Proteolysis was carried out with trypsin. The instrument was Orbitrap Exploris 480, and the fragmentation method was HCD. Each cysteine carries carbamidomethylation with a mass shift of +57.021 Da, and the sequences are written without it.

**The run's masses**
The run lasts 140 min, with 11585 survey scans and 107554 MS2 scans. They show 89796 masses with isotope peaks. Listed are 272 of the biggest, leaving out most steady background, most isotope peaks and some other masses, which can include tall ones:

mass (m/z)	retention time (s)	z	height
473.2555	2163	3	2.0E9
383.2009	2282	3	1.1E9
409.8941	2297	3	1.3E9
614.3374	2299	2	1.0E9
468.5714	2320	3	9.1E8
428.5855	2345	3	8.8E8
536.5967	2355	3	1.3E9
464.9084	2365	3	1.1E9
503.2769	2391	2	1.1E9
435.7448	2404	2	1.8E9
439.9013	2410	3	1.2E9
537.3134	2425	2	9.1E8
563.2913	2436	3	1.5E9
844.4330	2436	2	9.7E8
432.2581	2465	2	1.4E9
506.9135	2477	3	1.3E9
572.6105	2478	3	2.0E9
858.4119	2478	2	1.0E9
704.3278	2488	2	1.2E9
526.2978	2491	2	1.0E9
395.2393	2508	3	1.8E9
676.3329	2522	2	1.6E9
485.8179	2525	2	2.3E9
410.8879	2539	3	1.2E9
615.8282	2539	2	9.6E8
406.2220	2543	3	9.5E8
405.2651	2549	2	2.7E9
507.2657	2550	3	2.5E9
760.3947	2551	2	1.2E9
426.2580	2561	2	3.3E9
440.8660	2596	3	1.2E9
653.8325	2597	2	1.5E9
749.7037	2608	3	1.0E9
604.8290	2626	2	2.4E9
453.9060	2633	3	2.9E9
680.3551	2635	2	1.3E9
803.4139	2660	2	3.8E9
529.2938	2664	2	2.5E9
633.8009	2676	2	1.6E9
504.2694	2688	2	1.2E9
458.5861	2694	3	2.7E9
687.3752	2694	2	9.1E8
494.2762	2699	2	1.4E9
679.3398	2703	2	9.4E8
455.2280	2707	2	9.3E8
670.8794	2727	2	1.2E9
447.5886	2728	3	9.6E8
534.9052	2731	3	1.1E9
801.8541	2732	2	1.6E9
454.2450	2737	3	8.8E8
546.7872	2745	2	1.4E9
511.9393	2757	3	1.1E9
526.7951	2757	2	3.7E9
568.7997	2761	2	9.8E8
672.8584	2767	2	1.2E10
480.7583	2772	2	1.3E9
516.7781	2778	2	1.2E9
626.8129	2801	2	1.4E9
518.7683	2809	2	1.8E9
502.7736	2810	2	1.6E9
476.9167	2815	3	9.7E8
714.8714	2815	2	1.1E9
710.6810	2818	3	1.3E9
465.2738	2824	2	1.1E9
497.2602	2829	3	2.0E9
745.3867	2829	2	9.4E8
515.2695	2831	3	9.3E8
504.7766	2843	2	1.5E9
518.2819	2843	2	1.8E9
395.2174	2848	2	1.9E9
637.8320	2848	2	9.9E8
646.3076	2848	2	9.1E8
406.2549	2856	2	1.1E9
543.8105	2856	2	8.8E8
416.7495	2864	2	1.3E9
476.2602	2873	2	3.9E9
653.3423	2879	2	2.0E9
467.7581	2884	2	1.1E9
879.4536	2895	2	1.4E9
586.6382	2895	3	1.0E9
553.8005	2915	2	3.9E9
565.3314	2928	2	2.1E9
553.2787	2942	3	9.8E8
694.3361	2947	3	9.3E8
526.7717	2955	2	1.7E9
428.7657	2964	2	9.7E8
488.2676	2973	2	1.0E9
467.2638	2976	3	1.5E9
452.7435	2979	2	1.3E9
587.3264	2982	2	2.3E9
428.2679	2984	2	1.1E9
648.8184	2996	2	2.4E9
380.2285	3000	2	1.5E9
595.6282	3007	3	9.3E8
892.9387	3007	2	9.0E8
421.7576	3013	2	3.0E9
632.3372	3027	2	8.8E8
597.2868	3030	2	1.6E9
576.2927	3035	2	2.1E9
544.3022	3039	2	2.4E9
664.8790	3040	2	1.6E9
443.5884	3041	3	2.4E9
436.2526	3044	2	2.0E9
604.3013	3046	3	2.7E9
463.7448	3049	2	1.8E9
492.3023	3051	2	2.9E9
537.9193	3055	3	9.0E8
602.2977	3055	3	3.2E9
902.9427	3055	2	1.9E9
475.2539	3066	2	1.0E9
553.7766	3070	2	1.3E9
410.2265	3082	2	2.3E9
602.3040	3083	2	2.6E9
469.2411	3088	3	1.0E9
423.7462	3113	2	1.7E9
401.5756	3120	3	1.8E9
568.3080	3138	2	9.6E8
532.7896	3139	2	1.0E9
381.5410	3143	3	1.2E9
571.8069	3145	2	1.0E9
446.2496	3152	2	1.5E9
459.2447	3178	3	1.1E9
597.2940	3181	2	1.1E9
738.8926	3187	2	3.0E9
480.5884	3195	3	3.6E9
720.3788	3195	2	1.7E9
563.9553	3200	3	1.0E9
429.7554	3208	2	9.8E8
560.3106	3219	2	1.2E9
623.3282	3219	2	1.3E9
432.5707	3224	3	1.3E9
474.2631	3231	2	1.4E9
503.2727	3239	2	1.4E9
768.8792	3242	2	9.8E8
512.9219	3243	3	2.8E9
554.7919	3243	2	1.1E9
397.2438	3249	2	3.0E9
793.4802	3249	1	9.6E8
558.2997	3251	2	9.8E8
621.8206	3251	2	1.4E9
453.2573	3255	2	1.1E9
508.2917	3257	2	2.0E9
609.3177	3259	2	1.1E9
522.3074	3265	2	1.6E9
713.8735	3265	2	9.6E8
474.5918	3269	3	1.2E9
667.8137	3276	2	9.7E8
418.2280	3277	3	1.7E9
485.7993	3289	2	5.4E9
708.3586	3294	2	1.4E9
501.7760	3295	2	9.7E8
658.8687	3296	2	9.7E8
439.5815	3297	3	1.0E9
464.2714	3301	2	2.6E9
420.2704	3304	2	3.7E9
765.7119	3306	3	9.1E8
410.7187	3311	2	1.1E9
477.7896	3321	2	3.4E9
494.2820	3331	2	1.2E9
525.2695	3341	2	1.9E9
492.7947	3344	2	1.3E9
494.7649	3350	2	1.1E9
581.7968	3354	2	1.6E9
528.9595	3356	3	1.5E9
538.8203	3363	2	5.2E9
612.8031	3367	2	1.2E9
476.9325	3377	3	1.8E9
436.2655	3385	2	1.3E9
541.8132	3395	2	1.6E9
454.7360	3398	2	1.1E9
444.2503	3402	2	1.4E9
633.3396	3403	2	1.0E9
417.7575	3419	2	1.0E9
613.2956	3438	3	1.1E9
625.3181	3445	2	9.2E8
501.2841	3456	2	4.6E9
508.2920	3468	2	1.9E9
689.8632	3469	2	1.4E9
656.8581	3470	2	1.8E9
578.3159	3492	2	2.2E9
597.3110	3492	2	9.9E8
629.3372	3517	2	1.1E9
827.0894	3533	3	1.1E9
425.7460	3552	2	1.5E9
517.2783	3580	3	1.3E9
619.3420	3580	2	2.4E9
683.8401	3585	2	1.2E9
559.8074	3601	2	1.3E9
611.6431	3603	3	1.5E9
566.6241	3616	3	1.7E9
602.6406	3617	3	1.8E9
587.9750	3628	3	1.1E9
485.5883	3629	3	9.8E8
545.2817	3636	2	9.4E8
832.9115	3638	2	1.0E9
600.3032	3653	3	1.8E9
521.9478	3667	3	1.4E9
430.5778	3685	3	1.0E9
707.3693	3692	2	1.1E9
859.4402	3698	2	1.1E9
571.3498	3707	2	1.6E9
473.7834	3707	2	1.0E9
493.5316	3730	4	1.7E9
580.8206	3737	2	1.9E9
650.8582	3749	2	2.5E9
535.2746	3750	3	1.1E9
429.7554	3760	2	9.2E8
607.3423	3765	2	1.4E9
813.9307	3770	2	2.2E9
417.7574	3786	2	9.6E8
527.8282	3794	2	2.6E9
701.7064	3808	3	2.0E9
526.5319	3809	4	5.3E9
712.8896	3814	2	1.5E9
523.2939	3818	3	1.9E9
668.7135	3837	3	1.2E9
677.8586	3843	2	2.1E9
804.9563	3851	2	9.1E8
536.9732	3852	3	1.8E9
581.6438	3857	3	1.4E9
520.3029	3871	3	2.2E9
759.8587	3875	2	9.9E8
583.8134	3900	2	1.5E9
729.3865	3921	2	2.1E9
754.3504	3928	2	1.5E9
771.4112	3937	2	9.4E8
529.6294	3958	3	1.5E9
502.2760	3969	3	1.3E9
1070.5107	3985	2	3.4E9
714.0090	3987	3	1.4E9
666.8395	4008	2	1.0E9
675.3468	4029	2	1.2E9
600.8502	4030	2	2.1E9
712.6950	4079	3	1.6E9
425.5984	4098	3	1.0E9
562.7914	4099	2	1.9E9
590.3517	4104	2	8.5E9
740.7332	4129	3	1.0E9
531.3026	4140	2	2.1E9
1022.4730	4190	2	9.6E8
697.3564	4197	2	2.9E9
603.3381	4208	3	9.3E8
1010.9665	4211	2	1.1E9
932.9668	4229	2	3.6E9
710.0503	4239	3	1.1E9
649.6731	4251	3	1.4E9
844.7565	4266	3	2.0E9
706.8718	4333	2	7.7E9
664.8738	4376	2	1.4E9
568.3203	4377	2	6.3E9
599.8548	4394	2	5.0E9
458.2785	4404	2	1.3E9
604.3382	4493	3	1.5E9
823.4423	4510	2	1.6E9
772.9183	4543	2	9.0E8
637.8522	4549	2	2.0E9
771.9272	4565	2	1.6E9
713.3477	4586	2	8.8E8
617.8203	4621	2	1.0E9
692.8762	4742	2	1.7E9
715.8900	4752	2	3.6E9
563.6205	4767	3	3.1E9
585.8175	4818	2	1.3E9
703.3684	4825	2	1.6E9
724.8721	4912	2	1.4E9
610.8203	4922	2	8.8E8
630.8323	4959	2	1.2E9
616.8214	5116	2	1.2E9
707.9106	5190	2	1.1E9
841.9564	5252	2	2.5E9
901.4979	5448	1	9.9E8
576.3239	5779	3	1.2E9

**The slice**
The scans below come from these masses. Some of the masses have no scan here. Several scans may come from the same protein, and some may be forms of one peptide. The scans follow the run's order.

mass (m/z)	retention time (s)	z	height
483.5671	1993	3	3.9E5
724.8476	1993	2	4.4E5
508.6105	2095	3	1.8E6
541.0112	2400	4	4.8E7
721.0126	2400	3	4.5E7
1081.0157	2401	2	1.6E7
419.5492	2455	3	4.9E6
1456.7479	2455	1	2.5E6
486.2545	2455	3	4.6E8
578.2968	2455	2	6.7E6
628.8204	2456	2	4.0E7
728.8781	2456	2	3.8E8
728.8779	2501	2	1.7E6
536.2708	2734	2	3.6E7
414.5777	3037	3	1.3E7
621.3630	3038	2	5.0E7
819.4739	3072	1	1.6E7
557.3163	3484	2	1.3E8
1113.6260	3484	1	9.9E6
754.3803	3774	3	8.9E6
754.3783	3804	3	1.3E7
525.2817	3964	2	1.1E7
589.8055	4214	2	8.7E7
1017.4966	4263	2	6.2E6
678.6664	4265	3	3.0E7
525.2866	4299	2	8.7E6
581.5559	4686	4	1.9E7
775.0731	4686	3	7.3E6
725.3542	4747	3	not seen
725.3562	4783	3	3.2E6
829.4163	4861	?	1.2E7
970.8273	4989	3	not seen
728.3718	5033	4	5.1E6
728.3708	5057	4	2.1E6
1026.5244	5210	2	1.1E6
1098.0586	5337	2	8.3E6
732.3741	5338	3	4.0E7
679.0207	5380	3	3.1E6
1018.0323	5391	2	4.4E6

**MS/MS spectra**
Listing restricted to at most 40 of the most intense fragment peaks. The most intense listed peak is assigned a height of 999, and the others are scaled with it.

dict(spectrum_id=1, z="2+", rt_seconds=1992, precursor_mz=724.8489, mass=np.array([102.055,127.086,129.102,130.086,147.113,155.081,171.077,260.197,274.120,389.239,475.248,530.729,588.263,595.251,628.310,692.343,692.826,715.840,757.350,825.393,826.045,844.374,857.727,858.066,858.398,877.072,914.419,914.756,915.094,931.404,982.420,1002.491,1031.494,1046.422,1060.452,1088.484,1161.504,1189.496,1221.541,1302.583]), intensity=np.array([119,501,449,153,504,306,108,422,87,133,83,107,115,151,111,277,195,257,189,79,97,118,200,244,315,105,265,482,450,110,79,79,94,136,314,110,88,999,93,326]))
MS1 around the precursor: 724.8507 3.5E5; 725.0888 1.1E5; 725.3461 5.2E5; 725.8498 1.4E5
First choice: AREAAEESSEEIK, 0.99
Peak identities: [(147.113, "y1"), (260.197, "y2"), (389.239, "y3"), (692.343, "y6"), (1221.541, "y11"), (628.310, "b6"), (757.350, "b7"), (844.374, "b8"), (931.404, "b9"), (1060.452, "b10"), (530.729, "b10++"), (1189.496, "b11"), (595.251, "b11++"), (1302.583, "b12"), (129.102, "y1-H2O"), (130.086, "y1-NH3"), (1161.504, "a11"), (715.840, "precursor-H2O++"), (102.055, "imm E")]

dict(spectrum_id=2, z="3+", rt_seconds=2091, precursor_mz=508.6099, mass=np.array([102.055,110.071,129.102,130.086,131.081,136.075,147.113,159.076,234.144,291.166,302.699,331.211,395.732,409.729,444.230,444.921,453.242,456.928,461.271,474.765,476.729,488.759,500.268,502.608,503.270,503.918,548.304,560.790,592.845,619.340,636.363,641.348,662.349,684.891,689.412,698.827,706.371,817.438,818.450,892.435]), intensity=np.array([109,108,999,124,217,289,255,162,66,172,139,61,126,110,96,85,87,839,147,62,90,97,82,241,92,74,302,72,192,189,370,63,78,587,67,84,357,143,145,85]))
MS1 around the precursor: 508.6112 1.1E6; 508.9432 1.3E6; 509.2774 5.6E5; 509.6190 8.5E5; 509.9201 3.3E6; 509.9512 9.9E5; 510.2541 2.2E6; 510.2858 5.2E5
First choice: IRKAYGESASGIGSK, 0.99
Peak identities: [(147.113, "y1"), (234.144, "y2"), (291.166, "y3"), (461.271, "y5"), (548.304, "y6"), (619.340, "y7"), (706.371, "y8"), (892.435, "y10"), (689.412, "b6"), (818.450, "b7"), (409.729, "b7++"), (453.242, "b8++"), (488.759, "b9++"), (560.790, "b11++"), (129.102, "y1-H2O"), (130.086, "y1-NH3"), (502.608, "precursor-H2O+++"), (102.055, "imm E"), (136.075, "imm Y")]

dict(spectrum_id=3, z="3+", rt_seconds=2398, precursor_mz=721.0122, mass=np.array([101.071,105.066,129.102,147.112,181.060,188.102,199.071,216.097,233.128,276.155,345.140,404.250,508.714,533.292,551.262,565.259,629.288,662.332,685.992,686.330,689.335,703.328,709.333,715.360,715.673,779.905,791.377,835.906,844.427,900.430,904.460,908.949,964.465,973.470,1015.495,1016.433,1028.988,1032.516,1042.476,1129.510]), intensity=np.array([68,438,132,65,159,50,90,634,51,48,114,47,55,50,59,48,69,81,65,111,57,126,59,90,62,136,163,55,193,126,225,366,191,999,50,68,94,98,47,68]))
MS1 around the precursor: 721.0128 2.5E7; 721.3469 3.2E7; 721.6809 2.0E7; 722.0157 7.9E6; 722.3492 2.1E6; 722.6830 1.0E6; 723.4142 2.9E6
First choice: SQEEEERQLQLEEEKEK, 0.99
Peak identities: [(147.112, "y1"), (276.155, "y2"), (404.250, "y3"), (533.292, "y4"), (662.332, "y5"), (791.377, "y6"), (904.460, "y7"), (1032.516, "y8"), (779.905, "y12++"), (844.427, "y13++"), (908.949, "y14++"), (973.470, "y15++"), (216.097, "b2"), (345.140, "b3"), (1016.433, "b8"), (508.714, "b8++"), (1129.510, "b9"), (565.259, "b9++"), (629.288, "b10++"), (129.102, "y1-H2O"), (1015.495, "y8-NH3"), (835.906, "y13-NH3++"), (900.430, "y14-NH3++"), (964.465, "y15-H2O++"), (1028.988, "y16-NH3++"), (199.071, "b2-NH3"), (188.102, "a2"), (101.071, "imm Q")]

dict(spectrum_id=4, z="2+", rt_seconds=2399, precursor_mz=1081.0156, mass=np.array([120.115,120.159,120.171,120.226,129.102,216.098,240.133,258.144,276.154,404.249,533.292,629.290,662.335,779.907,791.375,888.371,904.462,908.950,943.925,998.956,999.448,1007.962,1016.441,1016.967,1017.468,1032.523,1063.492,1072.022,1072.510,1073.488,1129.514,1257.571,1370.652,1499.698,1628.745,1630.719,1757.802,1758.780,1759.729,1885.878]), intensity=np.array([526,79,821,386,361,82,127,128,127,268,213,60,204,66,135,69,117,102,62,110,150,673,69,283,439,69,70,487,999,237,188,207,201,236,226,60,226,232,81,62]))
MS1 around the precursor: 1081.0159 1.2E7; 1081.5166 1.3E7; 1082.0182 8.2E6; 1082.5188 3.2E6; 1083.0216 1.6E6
Same neutral mass as scan 3, in a different charge state and at about the same time. Shared peaks include that scan's y3, y4, y5, y6, y7, y8, y12++ and y14++.
First choice: SQEEEERQLQLEEEKEK, 0.99
Peak identities: [(276.154, "y2"), (404.249, "y3"), (533.292, "y4"), (662.335, "y5"), (791.375, "y6"), (904.462, "y7"), (1032.523, "y8"), (779.907, "y12++"), (908.950, "y14++"), (216.098, "b2"), (888.371, "b7"), (1129.514, "b9"), (1257.571, "b10"), (629.290, "b10++"), (1370.652, "b11"), (1499.698, "b12"), (1628.745, "b13"), (1885.878, "b15"), (1007.962, "b16++"), (129.102, "y1-H2O"), (258.144, "y2-H2O"), (998.956, "b16-H2O++"), (999.448, "b16-NH3++"), (1072.510, "precursor-NH3++")]

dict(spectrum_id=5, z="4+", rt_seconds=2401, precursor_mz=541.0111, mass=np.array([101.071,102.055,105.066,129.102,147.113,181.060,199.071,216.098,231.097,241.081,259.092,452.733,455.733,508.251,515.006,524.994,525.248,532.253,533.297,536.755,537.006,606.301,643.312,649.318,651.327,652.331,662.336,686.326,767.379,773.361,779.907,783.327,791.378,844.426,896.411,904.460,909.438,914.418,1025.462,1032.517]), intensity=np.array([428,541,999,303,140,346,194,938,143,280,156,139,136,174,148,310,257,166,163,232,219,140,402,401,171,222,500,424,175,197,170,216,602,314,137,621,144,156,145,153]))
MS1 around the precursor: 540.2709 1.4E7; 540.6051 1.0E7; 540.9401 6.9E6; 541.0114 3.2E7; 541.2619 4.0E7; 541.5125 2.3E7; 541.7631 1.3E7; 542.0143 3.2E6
The same neutral mass as scan 3, at another charge and at about the same time. The peaks in common include that scan's y1, y4, y5, y6, y7, y8, y12++ and y13++.
First choice: SQEEEERQLQLEEEKEK, 0.99
Peak identities: [(147.113, "y1"), (533.297, "y4"), (662.336, "y5"), (791.378, "y6"), (904.460, "y7"), (452.733, "y7++"), (1032.517, "y8"), (779.907, "y12++"), (844.426, "y13++"), (606.301, "y14+++"), (649.318, "y15+++"), (216.098, "b2"), (129.102, "y1-H2O"), (773.361, "y6-H2O"), (508.251, "y8-NH3++"), (199.071, "b2-NH3"), (536.755, "precursor-NH3++++"), (231.097, "int(EE-CO)"), (241.081, "int(EE-H2O)"), (259.092, "int(EE)"), (101.071, "imm Q"), (102.055, "imm E"), (537.006, "precursor-NH3++++ isotope")]

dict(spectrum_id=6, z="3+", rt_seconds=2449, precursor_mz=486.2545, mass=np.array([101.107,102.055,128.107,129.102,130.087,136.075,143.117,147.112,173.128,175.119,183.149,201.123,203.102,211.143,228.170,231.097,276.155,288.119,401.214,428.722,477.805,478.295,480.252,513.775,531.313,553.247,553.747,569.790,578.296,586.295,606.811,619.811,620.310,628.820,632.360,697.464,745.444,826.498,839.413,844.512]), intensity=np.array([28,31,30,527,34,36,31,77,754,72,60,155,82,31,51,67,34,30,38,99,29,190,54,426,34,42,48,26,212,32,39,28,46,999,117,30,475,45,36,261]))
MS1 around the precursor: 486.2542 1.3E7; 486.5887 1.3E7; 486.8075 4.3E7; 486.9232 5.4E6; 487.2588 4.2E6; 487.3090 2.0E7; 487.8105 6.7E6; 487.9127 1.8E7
First choice: SITEGLGAGNRPER, 0.90
Peak identities: [(175.119, "y1"), (401.214, "y3"), (428.722, "y8++"), (513.775, "y10++"), (578.296, "y11++"), (628.820, "y12++"), (201.123, "b2"), (839.413, "y8-NH3"), (619.811, "y12-H2O++"), (620.310, "y12-NH3++"), (173.128, "a2"), (480.252, "precursor-H2O+++"), (203.102, "int(TE-CO)"), (231.097, "int(TE)"), (288.119, "int(TEG)"), (102.055, "imm E")]
Probable second peptide in the scan: KVLTAALEK, 2+, precursor 486.81. Ions: y1 147.112, b2 228.170, y2 276.155, y5 531.313, y6 632.360, b7 697.464, y7 745.444, b8 826.498, y8 844.512

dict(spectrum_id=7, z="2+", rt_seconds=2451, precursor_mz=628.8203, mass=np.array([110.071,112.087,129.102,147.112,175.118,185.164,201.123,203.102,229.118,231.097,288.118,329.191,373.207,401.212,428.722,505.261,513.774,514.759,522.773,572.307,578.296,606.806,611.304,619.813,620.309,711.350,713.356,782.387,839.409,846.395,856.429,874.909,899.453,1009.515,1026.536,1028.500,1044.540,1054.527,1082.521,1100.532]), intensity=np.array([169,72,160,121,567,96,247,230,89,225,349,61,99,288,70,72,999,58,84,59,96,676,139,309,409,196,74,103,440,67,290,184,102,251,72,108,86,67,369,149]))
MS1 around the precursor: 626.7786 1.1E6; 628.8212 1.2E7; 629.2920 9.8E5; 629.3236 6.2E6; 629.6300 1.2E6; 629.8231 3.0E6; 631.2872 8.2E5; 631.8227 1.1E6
Relative to scan 6, the neutral mass is about 200.12 Da lighter. The two peak together, so the shorter may have broken off the longer in the ion source. Recurring here: scan 6's y1, y3, y10++ and y11++.
First choice: TEGLGAGNRPER, 0.90
Peak identities: [(175.118, "y1"), (401.212, "y3"), (1026.536, "y10"), (513.774, "y10++"), (578.296, "y11++"), (231.097, "b2"), (288.118, "b3"), (856.429, "b9"), (1082.521, "b11"), (711.350, "y6-NH3"), (782.387, "y7-NH3"), (1009.515, "y10-NH3"), (505.261, "y10-NH3++"), (203.102, "a2"), (1054.527, "a11"), (619.813, "precursor-H2O++"), (620.309, "precursor-NH3++"), (112.087, "imm R-NH3")]

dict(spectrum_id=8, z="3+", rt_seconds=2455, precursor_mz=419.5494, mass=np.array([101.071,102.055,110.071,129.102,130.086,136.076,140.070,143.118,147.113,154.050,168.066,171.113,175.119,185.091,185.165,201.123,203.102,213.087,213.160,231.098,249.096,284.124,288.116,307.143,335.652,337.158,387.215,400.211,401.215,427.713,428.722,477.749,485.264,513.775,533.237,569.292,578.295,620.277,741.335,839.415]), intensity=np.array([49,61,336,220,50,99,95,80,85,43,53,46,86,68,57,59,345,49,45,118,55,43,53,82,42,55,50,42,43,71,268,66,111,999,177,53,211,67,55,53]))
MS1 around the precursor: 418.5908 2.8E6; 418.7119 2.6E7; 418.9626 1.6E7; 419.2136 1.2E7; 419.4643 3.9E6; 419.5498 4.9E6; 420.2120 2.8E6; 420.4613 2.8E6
Same neutral mass as scan 7, at another charge and at about the same time. The peaks in common include scan 7's b2, b3, y1, y3, y10++ and y11++.
First choice: TEGLGAGNRPER, 0.99
Peak identities: [(175.119, "y1"), (401.215, "y3"), (400.211, "y7++"), (485.264, "y9++"), (513.775, "y10++"), (578.295, "y11++"), (231.098, "b2"), (288.116, "b3"), (428.722, "b9++"), (569.292, "y11-H2O++"), (213.087, "b2-H2O"), (203.102, "a2"), (143.118, "int(GL-CO)"), (171.113, "int(GL)"), (102.055, "imm E")]

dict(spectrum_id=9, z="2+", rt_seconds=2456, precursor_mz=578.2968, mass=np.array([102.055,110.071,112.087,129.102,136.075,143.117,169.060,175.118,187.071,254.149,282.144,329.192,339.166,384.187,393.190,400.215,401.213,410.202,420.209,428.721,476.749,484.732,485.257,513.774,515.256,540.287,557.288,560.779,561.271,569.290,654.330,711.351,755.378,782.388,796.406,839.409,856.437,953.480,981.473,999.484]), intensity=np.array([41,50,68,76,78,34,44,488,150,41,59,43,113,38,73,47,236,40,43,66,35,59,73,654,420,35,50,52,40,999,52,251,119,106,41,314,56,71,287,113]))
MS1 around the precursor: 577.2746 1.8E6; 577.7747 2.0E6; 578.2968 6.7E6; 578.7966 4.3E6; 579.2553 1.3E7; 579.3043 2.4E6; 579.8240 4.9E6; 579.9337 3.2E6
Against scan 7, this peptide measures about 101.05 Da lighter. The two peak together, so the shorter may have broken off the longer in the ion source. Recurring here: scan 7's y1, y3 and y10++. Moved by the same mass: that scan's b3 to 187.071 (b2 here), b9 to 755.378 (b8 here), b11 to 981.473 (b10 here).
First choice: EGLGAGNRPER, 0.99
Peak identities: [(175.118, "y1"), (401.213, "y3"), (400.215, "y7++"), (856.437, "y8"), (428.721, "y8++"), (513.774, "y10++"), (187.071, "b2"), (755.378, "b8"), (981.473, "b10"), (384.187, "y3-NH3"), (540.287, "y4-NH3"), (654.330, "y5-NH3"), (711.351, "y6-NH3"), (782.388, "y7-NH3"), (839.409, "y8-NH3"), (420.209, "y8-NH3++"), (476.749, "y9-NH3++"), (169.060, "b2-H2O"), (282.144, "b3-H2O"), (339.166, "b4-H2O"), (410.202, "b5-H2O"), (102.055, "a1"), (953.480, "a10"), (569.290, "precursor-H2O++"), (112.087, "imm R-NH3")]

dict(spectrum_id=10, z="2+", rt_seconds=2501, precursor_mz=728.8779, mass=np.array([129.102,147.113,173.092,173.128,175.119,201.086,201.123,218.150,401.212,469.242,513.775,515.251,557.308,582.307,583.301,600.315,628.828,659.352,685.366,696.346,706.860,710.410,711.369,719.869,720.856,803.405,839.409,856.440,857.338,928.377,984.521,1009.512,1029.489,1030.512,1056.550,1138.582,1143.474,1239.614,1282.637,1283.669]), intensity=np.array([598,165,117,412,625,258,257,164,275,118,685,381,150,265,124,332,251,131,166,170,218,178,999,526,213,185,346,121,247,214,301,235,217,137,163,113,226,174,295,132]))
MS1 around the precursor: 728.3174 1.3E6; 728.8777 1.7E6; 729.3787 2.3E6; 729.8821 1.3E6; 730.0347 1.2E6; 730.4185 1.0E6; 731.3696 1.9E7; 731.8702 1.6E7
The same neutral mass as scan 6, at another charge. Recurring here: that scan's b2, y1, y3, y10++ and y12++.
First choice: SITEGLGAGNRPER, 0.99
Peak identities: [(175.119, "y1"), (401.212, "y3"), (557.308, "y4"), (856.440, "y8"), (513.775, "y10++"), (628.828, "y12++"), (685.366, "y13++"), (201.123, "b2"), (1056.550, "b11"), (1282.637, "b13"), (839.409, "y8-NH3"), (1009.512, "y10-NH3"), (1138.582, "y11-NH3"), (1239.614, "y12-NH3"), (583.301, "b6-H2O"), (711.369, "b8-H2O"), (173.128, "a2"), (719.869, "precursor-H2O++")]

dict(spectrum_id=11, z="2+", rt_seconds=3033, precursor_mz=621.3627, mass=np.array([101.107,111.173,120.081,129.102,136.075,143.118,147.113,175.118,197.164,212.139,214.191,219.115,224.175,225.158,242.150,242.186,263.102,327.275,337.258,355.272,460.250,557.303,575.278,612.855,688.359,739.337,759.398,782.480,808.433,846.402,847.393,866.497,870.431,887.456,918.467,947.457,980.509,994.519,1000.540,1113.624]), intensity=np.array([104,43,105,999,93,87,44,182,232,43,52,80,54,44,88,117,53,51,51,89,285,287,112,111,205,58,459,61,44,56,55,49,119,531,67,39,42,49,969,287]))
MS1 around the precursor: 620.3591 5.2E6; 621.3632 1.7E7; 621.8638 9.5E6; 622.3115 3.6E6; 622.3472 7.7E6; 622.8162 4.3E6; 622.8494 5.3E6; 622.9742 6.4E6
First choice: KIIQALDGVER, 0.99
Peak identities: [(175.118, "y1"), (460.250, "y4"), (575.278, "y5"), (688.359, "y6"), (759.398, "y7"), (887.456, "y8"), (1000.540, "y9"), (1113.624, "y10"), (242.186, "b2"), (355.272, "b3"), (782.480, "b7"), (870.431, "y8-NH3"), (224.175, "b2-H2O"), (225.158, "b2-NH3"), (337.258, "b3-H2O"), (101.107, "a1"), (214.191, "a2"), (327.275, "a3"), (612.855, "precursor-NH3++"), (242.150, "int(IQ)")]

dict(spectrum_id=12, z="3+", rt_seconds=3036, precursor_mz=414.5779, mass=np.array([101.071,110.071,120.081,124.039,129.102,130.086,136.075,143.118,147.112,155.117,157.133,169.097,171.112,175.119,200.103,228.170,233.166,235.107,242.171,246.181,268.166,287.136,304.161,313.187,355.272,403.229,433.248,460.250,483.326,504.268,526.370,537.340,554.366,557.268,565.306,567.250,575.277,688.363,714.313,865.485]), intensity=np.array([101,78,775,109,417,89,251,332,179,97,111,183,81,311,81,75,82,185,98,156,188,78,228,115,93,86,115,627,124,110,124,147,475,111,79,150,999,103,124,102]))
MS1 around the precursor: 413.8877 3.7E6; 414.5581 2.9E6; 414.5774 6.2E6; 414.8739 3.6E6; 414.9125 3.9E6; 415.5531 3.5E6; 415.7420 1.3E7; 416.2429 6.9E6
Same neutral mass as scan 11, in a different charge state and at about the same time. Recurring here: that scan's b3, y1, y4, y5 and y6.
First choice: KIIQALDGVER, 0.99
Peak identities: [(175.119, "y1"), (304.161, "y2"), (403.229, "y3"), (460.250, "y4"), (575.277, "y5"), (688.363, "y6"), (355.272, "b3"), (483.326, "b4"), (242.171, "b4++"), (554.366, "b5"), (287.136, "y2-NH3"), (557.268, "y5-H2O"), (537.340, "b5-NH3"), (526.370, "a5"), (200.103, "int(QA)"), (313.187, "int(IQA)"), (101.071, "imm Q")]

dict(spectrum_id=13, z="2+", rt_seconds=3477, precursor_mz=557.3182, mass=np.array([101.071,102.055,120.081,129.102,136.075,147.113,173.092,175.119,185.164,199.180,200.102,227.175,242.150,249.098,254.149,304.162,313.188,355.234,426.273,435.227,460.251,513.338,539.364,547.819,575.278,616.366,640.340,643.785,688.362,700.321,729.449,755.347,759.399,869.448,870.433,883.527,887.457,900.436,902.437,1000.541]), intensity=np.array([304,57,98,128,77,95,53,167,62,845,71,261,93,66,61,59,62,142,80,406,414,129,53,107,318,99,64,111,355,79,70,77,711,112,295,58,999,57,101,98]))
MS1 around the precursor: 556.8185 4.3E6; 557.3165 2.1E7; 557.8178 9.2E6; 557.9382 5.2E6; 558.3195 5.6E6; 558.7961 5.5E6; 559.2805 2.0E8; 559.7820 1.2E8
Relative to scan 11, this peptide measures about 128.09 Da lighter. Recurring here: that scan's y1, y4, y5, y6, y7, y8 and y9.
First choice: IIQALDGVER, 0.99
Peak identities: [(175.119, "y1"), (304.162, "y2"), (460.251, "y4"), (575.278, "y5"), (688.362, "y6"), (759.399, "y7"), (887.457, "y8"), (1000.541, "y9"), (227.175, "b2"), (355.234, "b3"), (426.273, "b4"), (869.448, "y8-H2O"), (870.433, "y8-NH3"), (435.227, "y8-H2O++"), (199.180, "a2"), (200.102, "int(QA)"), (242.150, "int(IQ)"), (313.188, "int(IQA)"), (101.071, "imm Q"), (102.055, "imm E")]

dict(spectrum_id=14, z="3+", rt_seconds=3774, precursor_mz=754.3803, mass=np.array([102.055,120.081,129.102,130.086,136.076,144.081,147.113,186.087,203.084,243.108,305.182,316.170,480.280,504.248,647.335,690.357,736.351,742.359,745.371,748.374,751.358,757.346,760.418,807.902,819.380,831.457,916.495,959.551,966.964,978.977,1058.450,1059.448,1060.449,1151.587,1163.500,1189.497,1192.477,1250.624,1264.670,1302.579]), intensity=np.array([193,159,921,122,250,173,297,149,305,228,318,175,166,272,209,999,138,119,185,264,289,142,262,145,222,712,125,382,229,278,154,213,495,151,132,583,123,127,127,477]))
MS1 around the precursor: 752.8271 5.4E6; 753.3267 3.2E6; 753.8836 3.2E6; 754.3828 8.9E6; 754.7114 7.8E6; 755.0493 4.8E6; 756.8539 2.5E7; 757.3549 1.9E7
Against scan 1, the neutral mass is about 812.44 Da heavier. Shared peaks include that scan's b7, b10, b11, b12 and y1.
First choice: AREAAEESSEEIKALLNDGTK, 0.90
Peak identities: [(147.113, "y1"), (305.182, "y3"), (647.335, "y6"), (760.418, "y7"), (831.457, "y8"), (959.551, "y9"), (480.280, "y9++"), (757.346, "b7"), (1060.449, "b10"), (1189.497, "b11"), (1302.579, "b12"), (751.358, "b14++"), (807.902, "b15++"), (978.977, "b18++"), (129.102, "y1-H2O"), (130.086, "y1-NH3"), (742.359, "b14-H2O++"), (748.374, "precursor-H2O+++"), (102.055, "imm E")]

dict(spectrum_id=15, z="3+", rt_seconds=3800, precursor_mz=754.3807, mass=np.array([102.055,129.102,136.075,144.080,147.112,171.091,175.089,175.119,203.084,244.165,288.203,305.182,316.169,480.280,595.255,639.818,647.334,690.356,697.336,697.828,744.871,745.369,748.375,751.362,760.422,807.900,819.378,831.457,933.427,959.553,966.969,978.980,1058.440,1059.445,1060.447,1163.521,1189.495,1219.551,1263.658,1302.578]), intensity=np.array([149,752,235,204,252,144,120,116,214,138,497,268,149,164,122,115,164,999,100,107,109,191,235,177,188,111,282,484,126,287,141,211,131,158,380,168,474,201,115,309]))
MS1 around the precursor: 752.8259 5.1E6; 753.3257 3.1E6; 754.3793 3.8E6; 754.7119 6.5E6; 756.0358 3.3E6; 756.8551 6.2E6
The same precursor as scan 14 and at about the same time. Shared peaks include that scan's b18++, y1, y3, y6, y7, y8, y9 and y9++.
First choice: AREAAEESSEEIKALLNDGTK, 0.90
Peak identities: [(147.112, "y1"), (305.182, "y3"), (647.334, "y6"), (760.422, "y7"), (831.457, "y8"), (959.553, "y9"), (480.280, "y9++"), (1060.447, "b10"), (1189.495, "b11"), (595.255, "b11++"), (1302.578, "b12"), (751.362, "b14++"), (807.900, "b15++"), (978.980, "b18++"), (129.102, "y1-H2O"), (748.375, "precursor-H2O+++"), (102.055, "imm E")]

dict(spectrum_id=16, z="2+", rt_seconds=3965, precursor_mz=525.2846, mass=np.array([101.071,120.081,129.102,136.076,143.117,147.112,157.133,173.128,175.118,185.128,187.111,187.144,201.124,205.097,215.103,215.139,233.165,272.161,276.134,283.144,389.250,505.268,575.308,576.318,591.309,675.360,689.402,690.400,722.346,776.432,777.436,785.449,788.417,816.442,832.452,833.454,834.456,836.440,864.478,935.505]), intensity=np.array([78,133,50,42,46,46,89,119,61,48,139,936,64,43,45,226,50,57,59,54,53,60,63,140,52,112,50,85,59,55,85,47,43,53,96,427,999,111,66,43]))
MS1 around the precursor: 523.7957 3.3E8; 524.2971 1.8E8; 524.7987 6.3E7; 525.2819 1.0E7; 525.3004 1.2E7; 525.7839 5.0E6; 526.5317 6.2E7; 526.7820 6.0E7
First choice: SIAEIITM(+15.99)R, 0.55; alternatively LTLMSESLR, 0.20
Peak identities under the best match: [(175.118, "y1"), (201.124, "b2"), (272.161, "b3"), (785.449, "y7-CH4SO"), (173.128, "a2")]

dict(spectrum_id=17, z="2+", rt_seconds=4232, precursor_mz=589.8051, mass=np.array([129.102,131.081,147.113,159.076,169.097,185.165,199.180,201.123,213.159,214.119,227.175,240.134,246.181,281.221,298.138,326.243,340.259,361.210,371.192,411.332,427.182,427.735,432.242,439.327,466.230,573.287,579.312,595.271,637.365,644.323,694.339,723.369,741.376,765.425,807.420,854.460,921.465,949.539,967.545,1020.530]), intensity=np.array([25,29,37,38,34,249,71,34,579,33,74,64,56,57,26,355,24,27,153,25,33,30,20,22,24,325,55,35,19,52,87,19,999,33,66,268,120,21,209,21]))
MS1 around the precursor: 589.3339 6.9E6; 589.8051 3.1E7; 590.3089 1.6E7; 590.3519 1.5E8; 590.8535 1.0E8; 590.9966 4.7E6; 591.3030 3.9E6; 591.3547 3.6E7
First choice: GTVNLDFADVK, 0.90
Peak identities: [(147.113, "y1"), (246.181, "y2"), (361.210, "y3"), (432.242, "y4"), (579.312, "y5"), (694.339, "y6"), (807.420, "y7"), (921.465, "y8"), (1020.530, "y9"), (159.076, "b2"), (129.102, "y1-H2O"), (240.134, "b3-H2O"), (131.081, "a2")]
Probable second peptide in the scan: VLILPAPAEEK, 2+, precursor 590.35. Ions: b2 213.159, b3 326.243, b4 439.327, y5 573.287, y6 644.323, y7 741.376, y8 854.460, y9 967.545

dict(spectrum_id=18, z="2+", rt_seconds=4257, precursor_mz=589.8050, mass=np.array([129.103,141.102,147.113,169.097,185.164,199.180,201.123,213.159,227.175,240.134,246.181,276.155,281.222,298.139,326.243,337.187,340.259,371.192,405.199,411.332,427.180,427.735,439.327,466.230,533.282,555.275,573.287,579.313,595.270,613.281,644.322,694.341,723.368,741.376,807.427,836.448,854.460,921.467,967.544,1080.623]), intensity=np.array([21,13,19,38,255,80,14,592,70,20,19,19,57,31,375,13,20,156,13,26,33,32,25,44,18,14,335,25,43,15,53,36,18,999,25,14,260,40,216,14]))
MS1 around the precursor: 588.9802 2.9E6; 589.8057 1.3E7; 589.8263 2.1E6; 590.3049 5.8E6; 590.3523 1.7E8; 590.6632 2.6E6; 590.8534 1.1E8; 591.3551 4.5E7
Same precursor as scan 17 and at about the same time. Shared peaks include scan 17's y1, y2, y5, y6, y7 and y8.
First choice: GTVNLDFADVK, 0.90
Peak identities: [(147.113, "y1"), (246.181, "y2"), (579.313, "y5"), (694.341, "y6"), (807.427, "y7"), (921.467, "y8"), (129.103, "y1-H2O"), (240.134, "b3-H2O")]
Probable second peptide in the scan: VLILPAPAEEK, 2+, precursor 590.35. Ions: b2 213.159, y2 276.155, b3 326.243, y3 405.199, b4 439.327, y5 573.287, y6 644.322, y7 741.376, y8 854.460, y9 967.544, y10 1080.623

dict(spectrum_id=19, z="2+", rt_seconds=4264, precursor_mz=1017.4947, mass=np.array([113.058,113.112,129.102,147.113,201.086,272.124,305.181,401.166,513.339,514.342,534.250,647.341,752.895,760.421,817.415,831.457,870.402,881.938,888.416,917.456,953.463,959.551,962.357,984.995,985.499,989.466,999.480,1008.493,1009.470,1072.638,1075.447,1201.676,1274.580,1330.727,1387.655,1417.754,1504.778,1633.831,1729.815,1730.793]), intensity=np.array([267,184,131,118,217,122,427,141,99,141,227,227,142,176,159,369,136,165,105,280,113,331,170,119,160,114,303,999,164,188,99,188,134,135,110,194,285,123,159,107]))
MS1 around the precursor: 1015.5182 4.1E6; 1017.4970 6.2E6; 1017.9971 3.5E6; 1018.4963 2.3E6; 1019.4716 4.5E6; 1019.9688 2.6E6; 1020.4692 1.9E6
Against scan 14, the neutral mass is about 227.14 Da lighter. Shared peaks include that scan's y1, y3, y6, y7, y8 and y9. Shifted by that mass: that scan's b11 to 962.357 (b9 here), b12 to 1075.447 (b10 here).
First choice: EAAEESSEEIKALLNDGTK, 0.98
Peak identities: [(147.113, "y1"), (305.181, "y3"), (534.250, "y5"), (647.341, "y6"), (760.421, "y7"), (831.457, "y8"), (959.551, "y9"), (1072.638, "y10"), (1201.676, "y11"), (1330.727, "y12"), (1417.754, "y13"), (1504.778, "y14"), (752.895, "y14++"), (1633.831, "y15"), (817.415, "y15++"), (881.938, "y16++"), (917.456, "y17++"), (201.086, "b2"), (272.124, "b3"), (401.166, "b4"), (962.357, "b9"), (1075.447, "b10"), (1274.580, "b12"), (1387.655, "b13"), (1729.815, "b16"), (129.102, "y1-H2O"), (1008.493, "precursor-H2O++")]

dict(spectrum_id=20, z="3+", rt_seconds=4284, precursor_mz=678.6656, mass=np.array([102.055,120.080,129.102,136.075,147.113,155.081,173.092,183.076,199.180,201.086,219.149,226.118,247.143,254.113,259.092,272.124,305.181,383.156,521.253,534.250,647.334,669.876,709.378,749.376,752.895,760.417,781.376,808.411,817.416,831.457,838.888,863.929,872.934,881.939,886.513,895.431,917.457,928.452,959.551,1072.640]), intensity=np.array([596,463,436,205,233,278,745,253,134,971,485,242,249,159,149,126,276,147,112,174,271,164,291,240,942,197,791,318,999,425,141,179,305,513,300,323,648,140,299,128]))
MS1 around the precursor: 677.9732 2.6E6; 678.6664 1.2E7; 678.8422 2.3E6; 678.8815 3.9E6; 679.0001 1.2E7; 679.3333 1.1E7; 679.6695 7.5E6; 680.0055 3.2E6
Same neutral mass as scan 19, at another charge and at about the same time. Shared peaks include scan 19's y7, y8, y9, y10, y14++, y15++, y16++ and y17++.
First choice: EAAEESSEEIKALLNDGTK, 0.99
Peak identities: [(147.113, "y1"), (305.181, "y3"), (534.250, "y5"), (647.334, "y6"), (760.417, "y7"), (831.457, "y8"), (959.551, "y9"), (1072.640, "y10"), (709.378, "y13++"), (752.895, "y14++"), (817.416, "y15++"), (881.939, "y16++"), (917.457, "y17++"), (201.086, "b2"), (272.124, "b3"), (129.102, "y1-H2O"), (808.411, "y15-H2O++"), (872.934, "y16-H2O++"), (183.076, "b2-H2O"), (254.113, "b3-H2O"), (383.156, "b4-H2O"), (102.055, "a1"), (173.092, "a2"), (259.092, "int(EE)")]

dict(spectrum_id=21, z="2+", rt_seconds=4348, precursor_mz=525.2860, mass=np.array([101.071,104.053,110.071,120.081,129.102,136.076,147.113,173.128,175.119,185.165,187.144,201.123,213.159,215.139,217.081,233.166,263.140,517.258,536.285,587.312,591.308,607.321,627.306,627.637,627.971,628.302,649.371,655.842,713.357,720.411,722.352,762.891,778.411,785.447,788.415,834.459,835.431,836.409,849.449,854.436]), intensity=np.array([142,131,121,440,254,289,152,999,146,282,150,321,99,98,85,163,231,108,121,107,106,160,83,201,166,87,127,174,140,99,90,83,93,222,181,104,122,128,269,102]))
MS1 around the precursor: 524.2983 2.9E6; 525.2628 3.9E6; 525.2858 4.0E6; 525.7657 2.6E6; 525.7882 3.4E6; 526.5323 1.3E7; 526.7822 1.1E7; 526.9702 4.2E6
First choice: SIAEIITM(+15.99)R, 0.99
Peak identities: [(175.119, "y1"), (536.285, "y4"), (649.371, "y5"), (778.411, "y6"), (849.449, "y7"), (201.123, "b2"), (785.447, "y7-CH4SO"), (173.128, "a2"), (104.053, "imm M")]

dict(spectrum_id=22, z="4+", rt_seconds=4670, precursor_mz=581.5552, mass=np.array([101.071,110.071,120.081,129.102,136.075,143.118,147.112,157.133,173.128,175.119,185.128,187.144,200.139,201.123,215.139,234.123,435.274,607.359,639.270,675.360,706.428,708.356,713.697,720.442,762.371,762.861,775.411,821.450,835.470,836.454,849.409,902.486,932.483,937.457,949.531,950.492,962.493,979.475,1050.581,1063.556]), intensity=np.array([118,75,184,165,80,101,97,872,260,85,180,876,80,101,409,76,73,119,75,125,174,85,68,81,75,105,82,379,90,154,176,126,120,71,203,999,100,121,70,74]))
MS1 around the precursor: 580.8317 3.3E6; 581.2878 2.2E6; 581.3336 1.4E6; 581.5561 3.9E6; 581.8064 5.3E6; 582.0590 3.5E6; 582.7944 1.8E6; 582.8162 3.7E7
First choice: AIDDALHSPLLNNNDIFNAKK, 0.90
Peak identities: [(147.112, "y1"), (607.359, "y5"), (720.442, "y6"), (835.470, "y7"), (1063.556, "y9"), (675.360, "y18+++"), (713.697, "y19+++"), (185.128, "b2"), (129.102, "y1-H2O"), (157.133, "a2"), (110.071, "imm H"), (120.081, "imm F")]

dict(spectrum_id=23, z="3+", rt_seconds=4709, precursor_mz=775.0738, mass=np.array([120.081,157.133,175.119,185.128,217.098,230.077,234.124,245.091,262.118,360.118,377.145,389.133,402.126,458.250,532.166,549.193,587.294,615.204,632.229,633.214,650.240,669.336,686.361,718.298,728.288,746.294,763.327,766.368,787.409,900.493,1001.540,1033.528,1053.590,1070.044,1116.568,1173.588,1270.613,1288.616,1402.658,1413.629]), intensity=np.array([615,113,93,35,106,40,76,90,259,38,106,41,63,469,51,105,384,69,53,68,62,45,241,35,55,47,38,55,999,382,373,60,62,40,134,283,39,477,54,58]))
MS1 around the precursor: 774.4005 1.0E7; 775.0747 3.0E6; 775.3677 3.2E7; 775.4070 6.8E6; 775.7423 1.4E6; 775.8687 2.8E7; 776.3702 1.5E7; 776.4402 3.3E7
First choice: AIDDALHSPLLNNNDIFNAKK, 0.60
Peak identities: [(1070.044, "y19++"), (185.128, "b2"), (1033.528, "b10"), (157.133, "a2"), (120.081, "imm F")]
Probable second peptide in the scan: FNDGDTITVEPWR, 2+, precursor 775.37. Ions: y1 175.119, b2 262.118, b3 377.145, y3 458.250, b5 549.193, y4 587.294, b6 650.240, y5 686.361, b7 763.327, y6 787.409, y7 900.493, y8 1001.540, y9 1116.568, y10 1173.588, y11 1288.616, y12 1402.658

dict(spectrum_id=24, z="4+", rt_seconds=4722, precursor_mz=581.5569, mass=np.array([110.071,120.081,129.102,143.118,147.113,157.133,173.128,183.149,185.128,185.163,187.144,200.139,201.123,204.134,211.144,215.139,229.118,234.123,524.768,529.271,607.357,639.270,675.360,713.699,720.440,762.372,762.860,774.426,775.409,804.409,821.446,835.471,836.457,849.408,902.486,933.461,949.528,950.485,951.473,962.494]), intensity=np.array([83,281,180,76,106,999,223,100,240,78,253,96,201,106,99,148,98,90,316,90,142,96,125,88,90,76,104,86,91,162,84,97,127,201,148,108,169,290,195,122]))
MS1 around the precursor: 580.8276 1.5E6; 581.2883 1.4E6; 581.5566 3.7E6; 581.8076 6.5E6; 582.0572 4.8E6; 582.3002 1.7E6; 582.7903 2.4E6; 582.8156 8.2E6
The same precursor as scan 22. Recurring here: that scan's b2, y1, y5, y6, y7, y18+++ and y19+++.
First choice: AIDDALHSPLLNNNDIFNAKK, 0.90
Peak identities: [(147.113, "y1"), (607.357, "y5"), (720.440, "y6"), (835.471, "y7"), (675.360, "y18+++"), (713.699, "y19+++"), (185.128, "b2"), (129.102, "y1-H2O"), (157.133, "a2"), (110.071, "imm H"), (120.081, "imm F")]

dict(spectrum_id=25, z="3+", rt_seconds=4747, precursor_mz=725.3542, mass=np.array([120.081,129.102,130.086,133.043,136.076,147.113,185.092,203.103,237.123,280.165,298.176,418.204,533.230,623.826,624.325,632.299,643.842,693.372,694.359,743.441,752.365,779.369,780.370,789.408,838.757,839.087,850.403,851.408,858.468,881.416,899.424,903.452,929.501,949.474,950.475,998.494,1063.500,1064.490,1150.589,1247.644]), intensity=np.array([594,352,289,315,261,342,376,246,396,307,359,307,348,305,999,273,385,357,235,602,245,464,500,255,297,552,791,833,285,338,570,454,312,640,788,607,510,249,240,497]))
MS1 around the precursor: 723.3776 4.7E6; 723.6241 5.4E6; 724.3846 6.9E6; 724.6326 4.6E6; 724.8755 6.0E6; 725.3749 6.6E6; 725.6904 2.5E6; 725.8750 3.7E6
First choice: EGIHDVTFVLCNTDNQALK, 0.90
Peak identities: [(147.113, "y1"), (789.408, "y7"), (903.452, "y8"), (899.424, "b8"), (998.494, "b9"), (129.102, "y1-H2O"), (130.086, "y1-NH3"), (881.416, "b8-H2O"), (120.081, "imm F"), (133.043, "imm C(cam)")]
Probable second peptide in the scan: TTPSIVAFVDGGER, 2+, precursor 724.87. Ions: b2 203.103, y4 418.204, y5 533.230, y6 632.299, y7 779.369, y8 850.403, y9 949.474

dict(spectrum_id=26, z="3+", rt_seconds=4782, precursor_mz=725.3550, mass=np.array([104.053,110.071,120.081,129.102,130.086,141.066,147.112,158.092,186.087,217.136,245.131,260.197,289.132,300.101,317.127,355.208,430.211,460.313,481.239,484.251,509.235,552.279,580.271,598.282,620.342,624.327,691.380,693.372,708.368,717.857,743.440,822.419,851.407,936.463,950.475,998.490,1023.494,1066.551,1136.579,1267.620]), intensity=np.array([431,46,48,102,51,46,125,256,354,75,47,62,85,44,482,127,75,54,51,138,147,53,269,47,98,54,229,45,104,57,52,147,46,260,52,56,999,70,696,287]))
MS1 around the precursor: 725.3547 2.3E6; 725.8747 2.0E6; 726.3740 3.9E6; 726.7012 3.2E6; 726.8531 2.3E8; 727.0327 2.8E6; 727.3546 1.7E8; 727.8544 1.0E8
First choice: EGIHDVTFVLCNTDNQALK, 0.60
Peak identities: [(147.112, "y1"), (260.197, "y2"), (998.490, "b9"), (129.102, "y1-H2O"), (130.086, "y1-NH3"), (580.271, "y10-NH3++"), (110.071, "imm H"), (120.081, "imm F")]

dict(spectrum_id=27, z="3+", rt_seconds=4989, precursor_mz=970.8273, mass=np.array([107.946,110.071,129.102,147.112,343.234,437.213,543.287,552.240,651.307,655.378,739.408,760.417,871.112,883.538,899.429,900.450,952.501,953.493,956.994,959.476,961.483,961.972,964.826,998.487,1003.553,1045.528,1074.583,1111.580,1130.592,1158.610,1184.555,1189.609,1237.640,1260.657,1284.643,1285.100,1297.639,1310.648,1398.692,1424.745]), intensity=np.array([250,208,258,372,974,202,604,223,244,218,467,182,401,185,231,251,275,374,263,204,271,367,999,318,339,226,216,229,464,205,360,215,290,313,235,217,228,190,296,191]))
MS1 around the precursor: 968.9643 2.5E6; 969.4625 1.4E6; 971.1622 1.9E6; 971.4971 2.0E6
Relative to scan 25, the neutral mass is about 736.42 Da heavier. Recurring here: that scan's b8, b9 and y1.
First choice: EGIHDVTFVLCNTDNQALKESPVPVK, 0.90
Peak identities: [(147.112, "y1"), (343.234, "y3"), (883.538, "y8"), (655.378, "y12++"), (900.450, "y16++"), (956.994, "y17++"), (1130.592, "y20++"), (1237.640, "y22++"), (871.112, "y23+++"), (437.213, "b4"), (552.240, "b5"), (651.307, "b6"), (899.429, "b8"), (998.487, "b9"), (1111.580, "b10"), (1284.643, "b23++"), (129.102, "y1-H2O"), (1297.639, "y23-NH3++"), (964.826, "precursor-H2O+++"), (110.071, "imm H")]

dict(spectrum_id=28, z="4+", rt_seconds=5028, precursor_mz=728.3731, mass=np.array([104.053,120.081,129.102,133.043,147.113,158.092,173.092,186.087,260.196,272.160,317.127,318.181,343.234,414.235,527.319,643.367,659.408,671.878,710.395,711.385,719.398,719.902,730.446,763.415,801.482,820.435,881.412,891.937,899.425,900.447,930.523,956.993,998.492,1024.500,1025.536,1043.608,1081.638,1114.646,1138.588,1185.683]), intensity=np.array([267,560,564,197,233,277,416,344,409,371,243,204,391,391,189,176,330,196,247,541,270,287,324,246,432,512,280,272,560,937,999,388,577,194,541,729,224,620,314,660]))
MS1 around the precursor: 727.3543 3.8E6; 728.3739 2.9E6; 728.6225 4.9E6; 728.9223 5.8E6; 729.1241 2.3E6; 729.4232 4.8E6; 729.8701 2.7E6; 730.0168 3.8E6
Same neutral mass as scan 27, at another charge. Recurring here: that scan's b8, b9, y1, y3, y16++ and y17++.
First choice: EGIHDVTFVLCNTDNQALKESPVPVK, 0.90
Peak identities: [(147.113, "y1"), (343.234, "y3"), (763.415, "y14++"), (820.435, "y15++"), (900.447, "y16++"), (956.993, "y17++"), (899.425, "b8"), (998.492, "b9"), (129.102, "y1-H2O"), (891.937, "y16-NH3++"), (881.412, "b8-H2O"), (272.160, "a3"), (120.081, "imm F"), (133.043, "imm C(cam)")]
Probable second peptide in the scan: TAVAAIEAAGGSVVKL, 2+, precursor 728.92. Ions: b2 173.092, y2 260.196, b5 414.235, b6 527.319, y7 659.408, y8 730.446, y9 801.482, y10 930.523, y11 1043.608, y12 1114.646, y13 1185.683

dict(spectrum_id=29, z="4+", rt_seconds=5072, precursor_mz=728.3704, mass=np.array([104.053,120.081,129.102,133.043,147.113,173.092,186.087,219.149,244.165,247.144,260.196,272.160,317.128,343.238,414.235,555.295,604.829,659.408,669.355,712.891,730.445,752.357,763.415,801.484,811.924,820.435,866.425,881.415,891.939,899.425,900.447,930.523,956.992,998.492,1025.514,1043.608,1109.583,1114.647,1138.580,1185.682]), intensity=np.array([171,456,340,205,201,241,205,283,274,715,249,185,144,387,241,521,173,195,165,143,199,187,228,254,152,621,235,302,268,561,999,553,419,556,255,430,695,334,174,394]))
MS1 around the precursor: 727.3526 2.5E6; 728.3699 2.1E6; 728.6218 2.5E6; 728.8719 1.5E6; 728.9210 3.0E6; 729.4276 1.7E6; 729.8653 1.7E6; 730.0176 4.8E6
The same neutral mass as scan 27, at another charge. Recurring here: scan 27's b8, b9, y1, y3, y16++ and y17++.
First choice: EGIHDVTFVLCNTDNQALKESPVPVK, 0.90
Peak identities: [(147.113, "y1"), (343.238, "y3"), (712.891, "y13++"), (763.415, "y14++"), (820.435, "y15++"), (900.447, "y16++"), (956.992, "y17++"), (752.357, "b7"), (899.425, "b8"), (998.492, "b9"), (129.102, "y1-H2O"), (811.924, "y15-NH3++"), (891.939, "y16-NH3++"), (881.415, "b8-H2O"), (272.160, "a3"), (219.149, "int(FV-CO)"), (247.144, "int(FV)"), (120.081, "imm F"), (133.043, "imm C(cam)")]
Probable second peptide in the scan: TAVAAIEAAGGSVVKL, 2+, precursor 728.92. Ions: b2 173.092, y2 260.196, b5 414.235, y7 659.408, y8 730.445, y9 801.484, y10 930.523, y11 1043.608, y12 1114.647, y13 1185.682

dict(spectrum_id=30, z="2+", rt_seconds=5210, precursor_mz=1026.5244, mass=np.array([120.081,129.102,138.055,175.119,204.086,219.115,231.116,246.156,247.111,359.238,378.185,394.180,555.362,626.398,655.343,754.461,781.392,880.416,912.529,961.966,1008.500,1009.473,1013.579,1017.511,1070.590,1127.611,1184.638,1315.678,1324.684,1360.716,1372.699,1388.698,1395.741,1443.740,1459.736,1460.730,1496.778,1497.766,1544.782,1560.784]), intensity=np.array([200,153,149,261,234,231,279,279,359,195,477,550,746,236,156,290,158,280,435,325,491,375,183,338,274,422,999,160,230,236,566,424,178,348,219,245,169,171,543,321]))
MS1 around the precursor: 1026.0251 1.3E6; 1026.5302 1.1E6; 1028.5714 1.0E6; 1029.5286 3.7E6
First choice: M(+15.99)VFITAGMGGGTGTGAAPVIAR isolated at M+1, 0.99
Peak identities: [(175.119, "y1"), (246.156, "y2"), (359.238, "y3"), (555.362, "y5"), (626.398, "y6"), (754.461, "y8"), (912.529, "y10"), (1013.579, "y11"), (1070.590, "y12"), (1127.611, "y13"), (1184.638, "y14"), (1315.678, "y15"), (1372.699, "y16"), (1443.740, "y17"), (1544.782, "y18"), (247.111, "b2"), (394.180, "b3"), (219.115, "a2"), (1017.511, "precursor-NH3++"), (120.081, "imm F")]

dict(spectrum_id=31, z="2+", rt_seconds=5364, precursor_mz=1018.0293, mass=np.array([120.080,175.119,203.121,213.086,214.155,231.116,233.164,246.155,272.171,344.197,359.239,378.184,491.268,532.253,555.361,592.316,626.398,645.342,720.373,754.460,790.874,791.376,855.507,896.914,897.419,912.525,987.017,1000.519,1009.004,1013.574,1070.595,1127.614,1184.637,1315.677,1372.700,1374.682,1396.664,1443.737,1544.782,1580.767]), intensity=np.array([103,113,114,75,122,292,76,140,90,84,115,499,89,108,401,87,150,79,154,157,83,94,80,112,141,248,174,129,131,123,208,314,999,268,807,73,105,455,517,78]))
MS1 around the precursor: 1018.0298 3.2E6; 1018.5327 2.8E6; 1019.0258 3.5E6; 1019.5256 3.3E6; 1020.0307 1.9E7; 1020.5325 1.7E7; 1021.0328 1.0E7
First choice: MVFITAGMGGGTGTGAAPVIAR, 0.99
Peak identities: [(175.119, "y1"), (246.155, "y2"), (359.239, "y3"), (555.361, "y5"), (626.398, "y6"), (754.460, "y8"), (855.507, "y9"), (912.525, "y10"), (1013.574, "y11"), (1070.595, "y12"), (1127.614, "y13"), (1184.637, "y14"), (1315.677, "y15"), (1372.700, "y16"), (1443.737, "y17"), (1544.782, "y18"), (231.116, "b2"), (378.184, "b3"), (491.268, "b4"), (592.316, "b5"), (720.373, "b7"), (645.342, "b6-H2O"), (203.121, "a2"), (120.080, "imm F")]

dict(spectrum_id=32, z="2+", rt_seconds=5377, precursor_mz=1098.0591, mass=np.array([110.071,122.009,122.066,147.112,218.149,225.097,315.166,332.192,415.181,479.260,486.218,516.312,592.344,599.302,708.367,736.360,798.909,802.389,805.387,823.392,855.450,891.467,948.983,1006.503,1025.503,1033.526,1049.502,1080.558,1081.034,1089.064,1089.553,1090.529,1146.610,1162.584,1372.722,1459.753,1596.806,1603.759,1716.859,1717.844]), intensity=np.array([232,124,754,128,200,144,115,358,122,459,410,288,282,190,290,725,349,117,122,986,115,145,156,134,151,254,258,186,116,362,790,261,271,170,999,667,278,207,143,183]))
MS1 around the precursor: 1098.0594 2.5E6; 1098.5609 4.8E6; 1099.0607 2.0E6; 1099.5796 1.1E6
Against scan 22, this peptide measures about 128.09 Da lighter. Shared peaks include scan 22's y1. Moved by the same mass: that scan's y5 to 479.260 (y4 here), y6 to 592.344 (y5 here).
First choice: AIDDALHSPLLNNNDIFNAK, 0.99
Peak identities: [(147.112, "y1"), (218.149, "y2"), (332.192, "y3"), (479.260, "y4"), (592.344, "y5"), (1049.502, "y9"), (1162.584, "y10"), (1372.722, "y12"), (1459.753, "y13"), (1596.806, "y14"), (798.909, "y14++"), (855.450, "y15++"), (415.181, "b4"), (486.218, "b5"), (599.302, "b6"), (736.360, "b7"), (823.392, "b8"), (1033.526, "b10"), (1146.610, "b11"), (1603.759, "b15"), (802.389, "b15++"), (1716.859, "b16"), (315.166, "y3-NH3"), (805.387, "b8-H2O"), (708.367, "a7"), (225.097, "int(HS)"), (110.071, "imm H")]

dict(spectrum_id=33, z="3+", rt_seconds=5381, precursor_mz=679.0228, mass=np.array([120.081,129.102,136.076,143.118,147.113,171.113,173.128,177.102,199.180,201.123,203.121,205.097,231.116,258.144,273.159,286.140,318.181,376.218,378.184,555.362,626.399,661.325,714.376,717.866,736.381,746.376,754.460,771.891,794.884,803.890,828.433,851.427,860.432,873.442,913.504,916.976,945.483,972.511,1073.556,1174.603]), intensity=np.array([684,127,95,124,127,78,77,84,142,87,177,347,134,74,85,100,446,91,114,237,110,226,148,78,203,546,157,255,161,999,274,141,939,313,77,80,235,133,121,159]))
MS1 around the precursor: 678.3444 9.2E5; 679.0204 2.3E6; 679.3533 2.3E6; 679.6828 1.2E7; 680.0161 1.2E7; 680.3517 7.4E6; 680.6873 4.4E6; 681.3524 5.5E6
Same neutral mass as scan 31, in a different charge state and at about the same time. The peaks in common include scan 31's b2, b3, y5, y6 and y8.
First choice: MVFITAGMGGGTGTGAAPVIAR, 0.90
Peak identities: [(555.362, "y5"), (626.399, "y6"), (754.460, "y8"), (231.116, "b2"), (378.184, "b3"), (203.121, "a2"), (120.081, "imm F")]
Probable second peptide in the scan: FGILDGLM(+15.99)TTVHSTTATQK, 3+, precursor 679.68. Ions: y1 147.113, b2 205.097, b3 318.181, y3 376.218, y7 736.381, y8 873.442, y9 972.511, y10 1073.556, y11 1174.603

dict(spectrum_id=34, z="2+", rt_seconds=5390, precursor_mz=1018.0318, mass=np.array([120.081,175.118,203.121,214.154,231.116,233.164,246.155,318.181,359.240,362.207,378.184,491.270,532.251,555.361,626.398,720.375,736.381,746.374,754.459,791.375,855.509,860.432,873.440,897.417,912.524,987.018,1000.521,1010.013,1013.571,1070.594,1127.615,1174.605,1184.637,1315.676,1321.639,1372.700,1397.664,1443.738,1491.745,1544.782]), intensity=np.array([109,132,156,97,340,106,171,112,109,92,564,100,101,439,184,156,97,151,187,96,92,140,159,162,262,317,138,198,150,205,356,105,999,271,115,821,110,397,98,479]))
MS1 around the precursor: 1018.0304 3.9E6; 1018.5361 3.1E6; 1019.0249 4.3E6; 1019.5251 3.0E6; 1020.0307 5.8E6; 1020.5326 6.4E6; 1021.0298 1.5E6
Same neutral mass as scan 33, at another charge and at about the same time. Recurring here: scan 33's b2, b3, y5, y6 and y8.
First choice: MVFITAGMGGGTGTGAAPVIAR, 0.99
Peak identities: [(175.118, "y1"), (246.155, "y2"), (359.240, "y3"), (555.361, "y5"), (626.398, "y6"), (754.459, "y8"), (855.509, "y9"), (912.524, "y10"), (1013.571, "y11"), (1070.594, "y12"), (1127.615, "y13"), (1184.637, "y14"), (1315.676, "y15"), (1372.700, "y16"), (1443.738, "y17"), (1544.782, "y18"), (231.116, "b2"), (378.184, "b3"), (491.270, "b4"), (720.375, "b7"), (203.121, "a2"), (362.207, "int(FIT)"), (120.081, "imm F")]
Probable second peptide in the scan: FGILDGLM(+15.99)TTVHSTTATQK, 2+, precursor 1019.02. Ions: b3 318.181, y7 736.381, y8 873.440, y11 1174.605, y12 1321.639, y14 1491.745

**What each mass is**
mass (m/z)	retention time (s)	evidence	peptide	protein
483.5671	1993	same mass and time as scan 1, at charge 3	AREAAEESSEEIK	ftsZ
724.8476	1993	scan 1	AREAAEESSEEIK	ftsZ
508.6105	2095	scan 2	IRKAYGESASGIGSK	ftsZ
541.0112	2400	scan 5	SQEEEERQLQLEEEKEK	ftsZ
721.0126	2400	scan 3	SQEEEERQLQLEEEKEK	ftsZ
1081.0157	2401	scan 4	SQEEEERQLQLEEEKEK	ftsZ
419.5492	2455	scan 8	TEGLGAGNRPER	ftsZ
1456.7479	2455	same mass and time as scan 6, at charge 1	SITEGLGAGNRPER	ftsZ
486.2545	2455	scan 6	SITEGLGAGNRPER	ftsZ
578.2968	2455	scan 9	EGLGAGNRPER	ftsZ
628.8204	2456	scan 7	TEGLGAGNRPER	ftsZ
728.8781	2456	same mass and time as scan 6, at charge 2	SITEGLGAGNRPER	ftsZ
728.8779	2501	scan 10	SITEGLGAGNRPER	ftsZ
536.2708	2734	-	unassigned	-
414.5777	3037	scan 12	KIIQALDGVER	ftsZ
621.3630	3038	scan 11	KIIQALDGVER	ftsZ
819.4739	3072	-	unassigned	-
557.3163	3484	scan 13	IIQALDGVER	ftsZ
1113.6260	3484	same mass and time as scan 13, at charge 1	IIQALDGVER	ftsZ
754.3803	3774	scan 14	AREAAEESSEEIKALLNDGTK	ftsZ
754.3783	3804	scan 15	AREAAEESSEEIKALLNDGTK	ftsZ
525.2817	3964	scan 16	SIAEIITM(+15.99)R (uncertain)	ftsZ, if the peptide is right
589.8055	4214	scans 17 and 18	GTVNLDFADVK	ftsZ
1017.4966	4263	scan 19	EAAEESSEEIKALLNDGTK	ftsZ
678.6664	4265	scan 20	EAAEESSEEIKALLNDGTK	ftsZ
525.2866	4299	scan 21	SIAEIITM(+15.99)R	ftsZ
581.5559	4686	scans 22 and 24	AIDDALHSPLLNNNDIFNAKK	ftsZ
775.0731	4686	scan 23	AIDDALHSPLLNNNDIFNAKK (uncertain)	ftsZ, if the peptide is right
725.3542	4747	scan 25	EGIHDVTFVLCNTDNQALK	ftsZ
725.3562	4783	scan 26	EGIHDVTFVLCNTDNQALK (uncertain)	ftsZ, if the peptide is right
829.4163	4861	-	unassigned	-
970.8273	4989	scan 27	EGIHDVTFVLCNTDNQALKESPVPVK	ftsZ
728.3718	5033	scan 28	EGIHDVTFVLCNTDNQALKESPVPVK	ftsZ
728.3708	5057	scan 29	EGIHDVTFVLCNTDNQALKESPVPVK	ftsZ
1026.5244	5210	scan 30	M(+15.99)VFITAGMGGGTGTGAAPVIAR isolated at M+1	ftsZ
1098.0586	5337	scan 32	AIDDALHSPLLNNNDIFNAK	ftsZ
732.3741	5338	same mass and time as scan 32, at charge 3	AIDDALHSPLLNNNDIFNAK	ftsZ
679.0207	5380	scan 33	MVFITAGMGGGTGTGAAPVIAR	ftsZ
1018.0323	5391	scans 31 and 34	MVFITAGMGGGTGTGAAPVIAR	ftsZ

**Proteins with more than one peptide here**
- Scans 1, 2, 3, 4, 5, 6, 7, 8, 9, 10, 11, 12, 13, 14, 15, 17, 18, 19, 20, 21, 22, 24, 25, 27, 28, 29, 30, 31, 32, 33 and 34: 17 peptides of Cell division protein FtsZ (ftsZ, A0A412YLW5, Bacteroides intestinalis). These scans cover residues 36-61, 67-123, 147-157, 199-218, 243-263, 336-352 and 357-371 of its 439 residues. Scans 16, 23 and 26 may belong here too.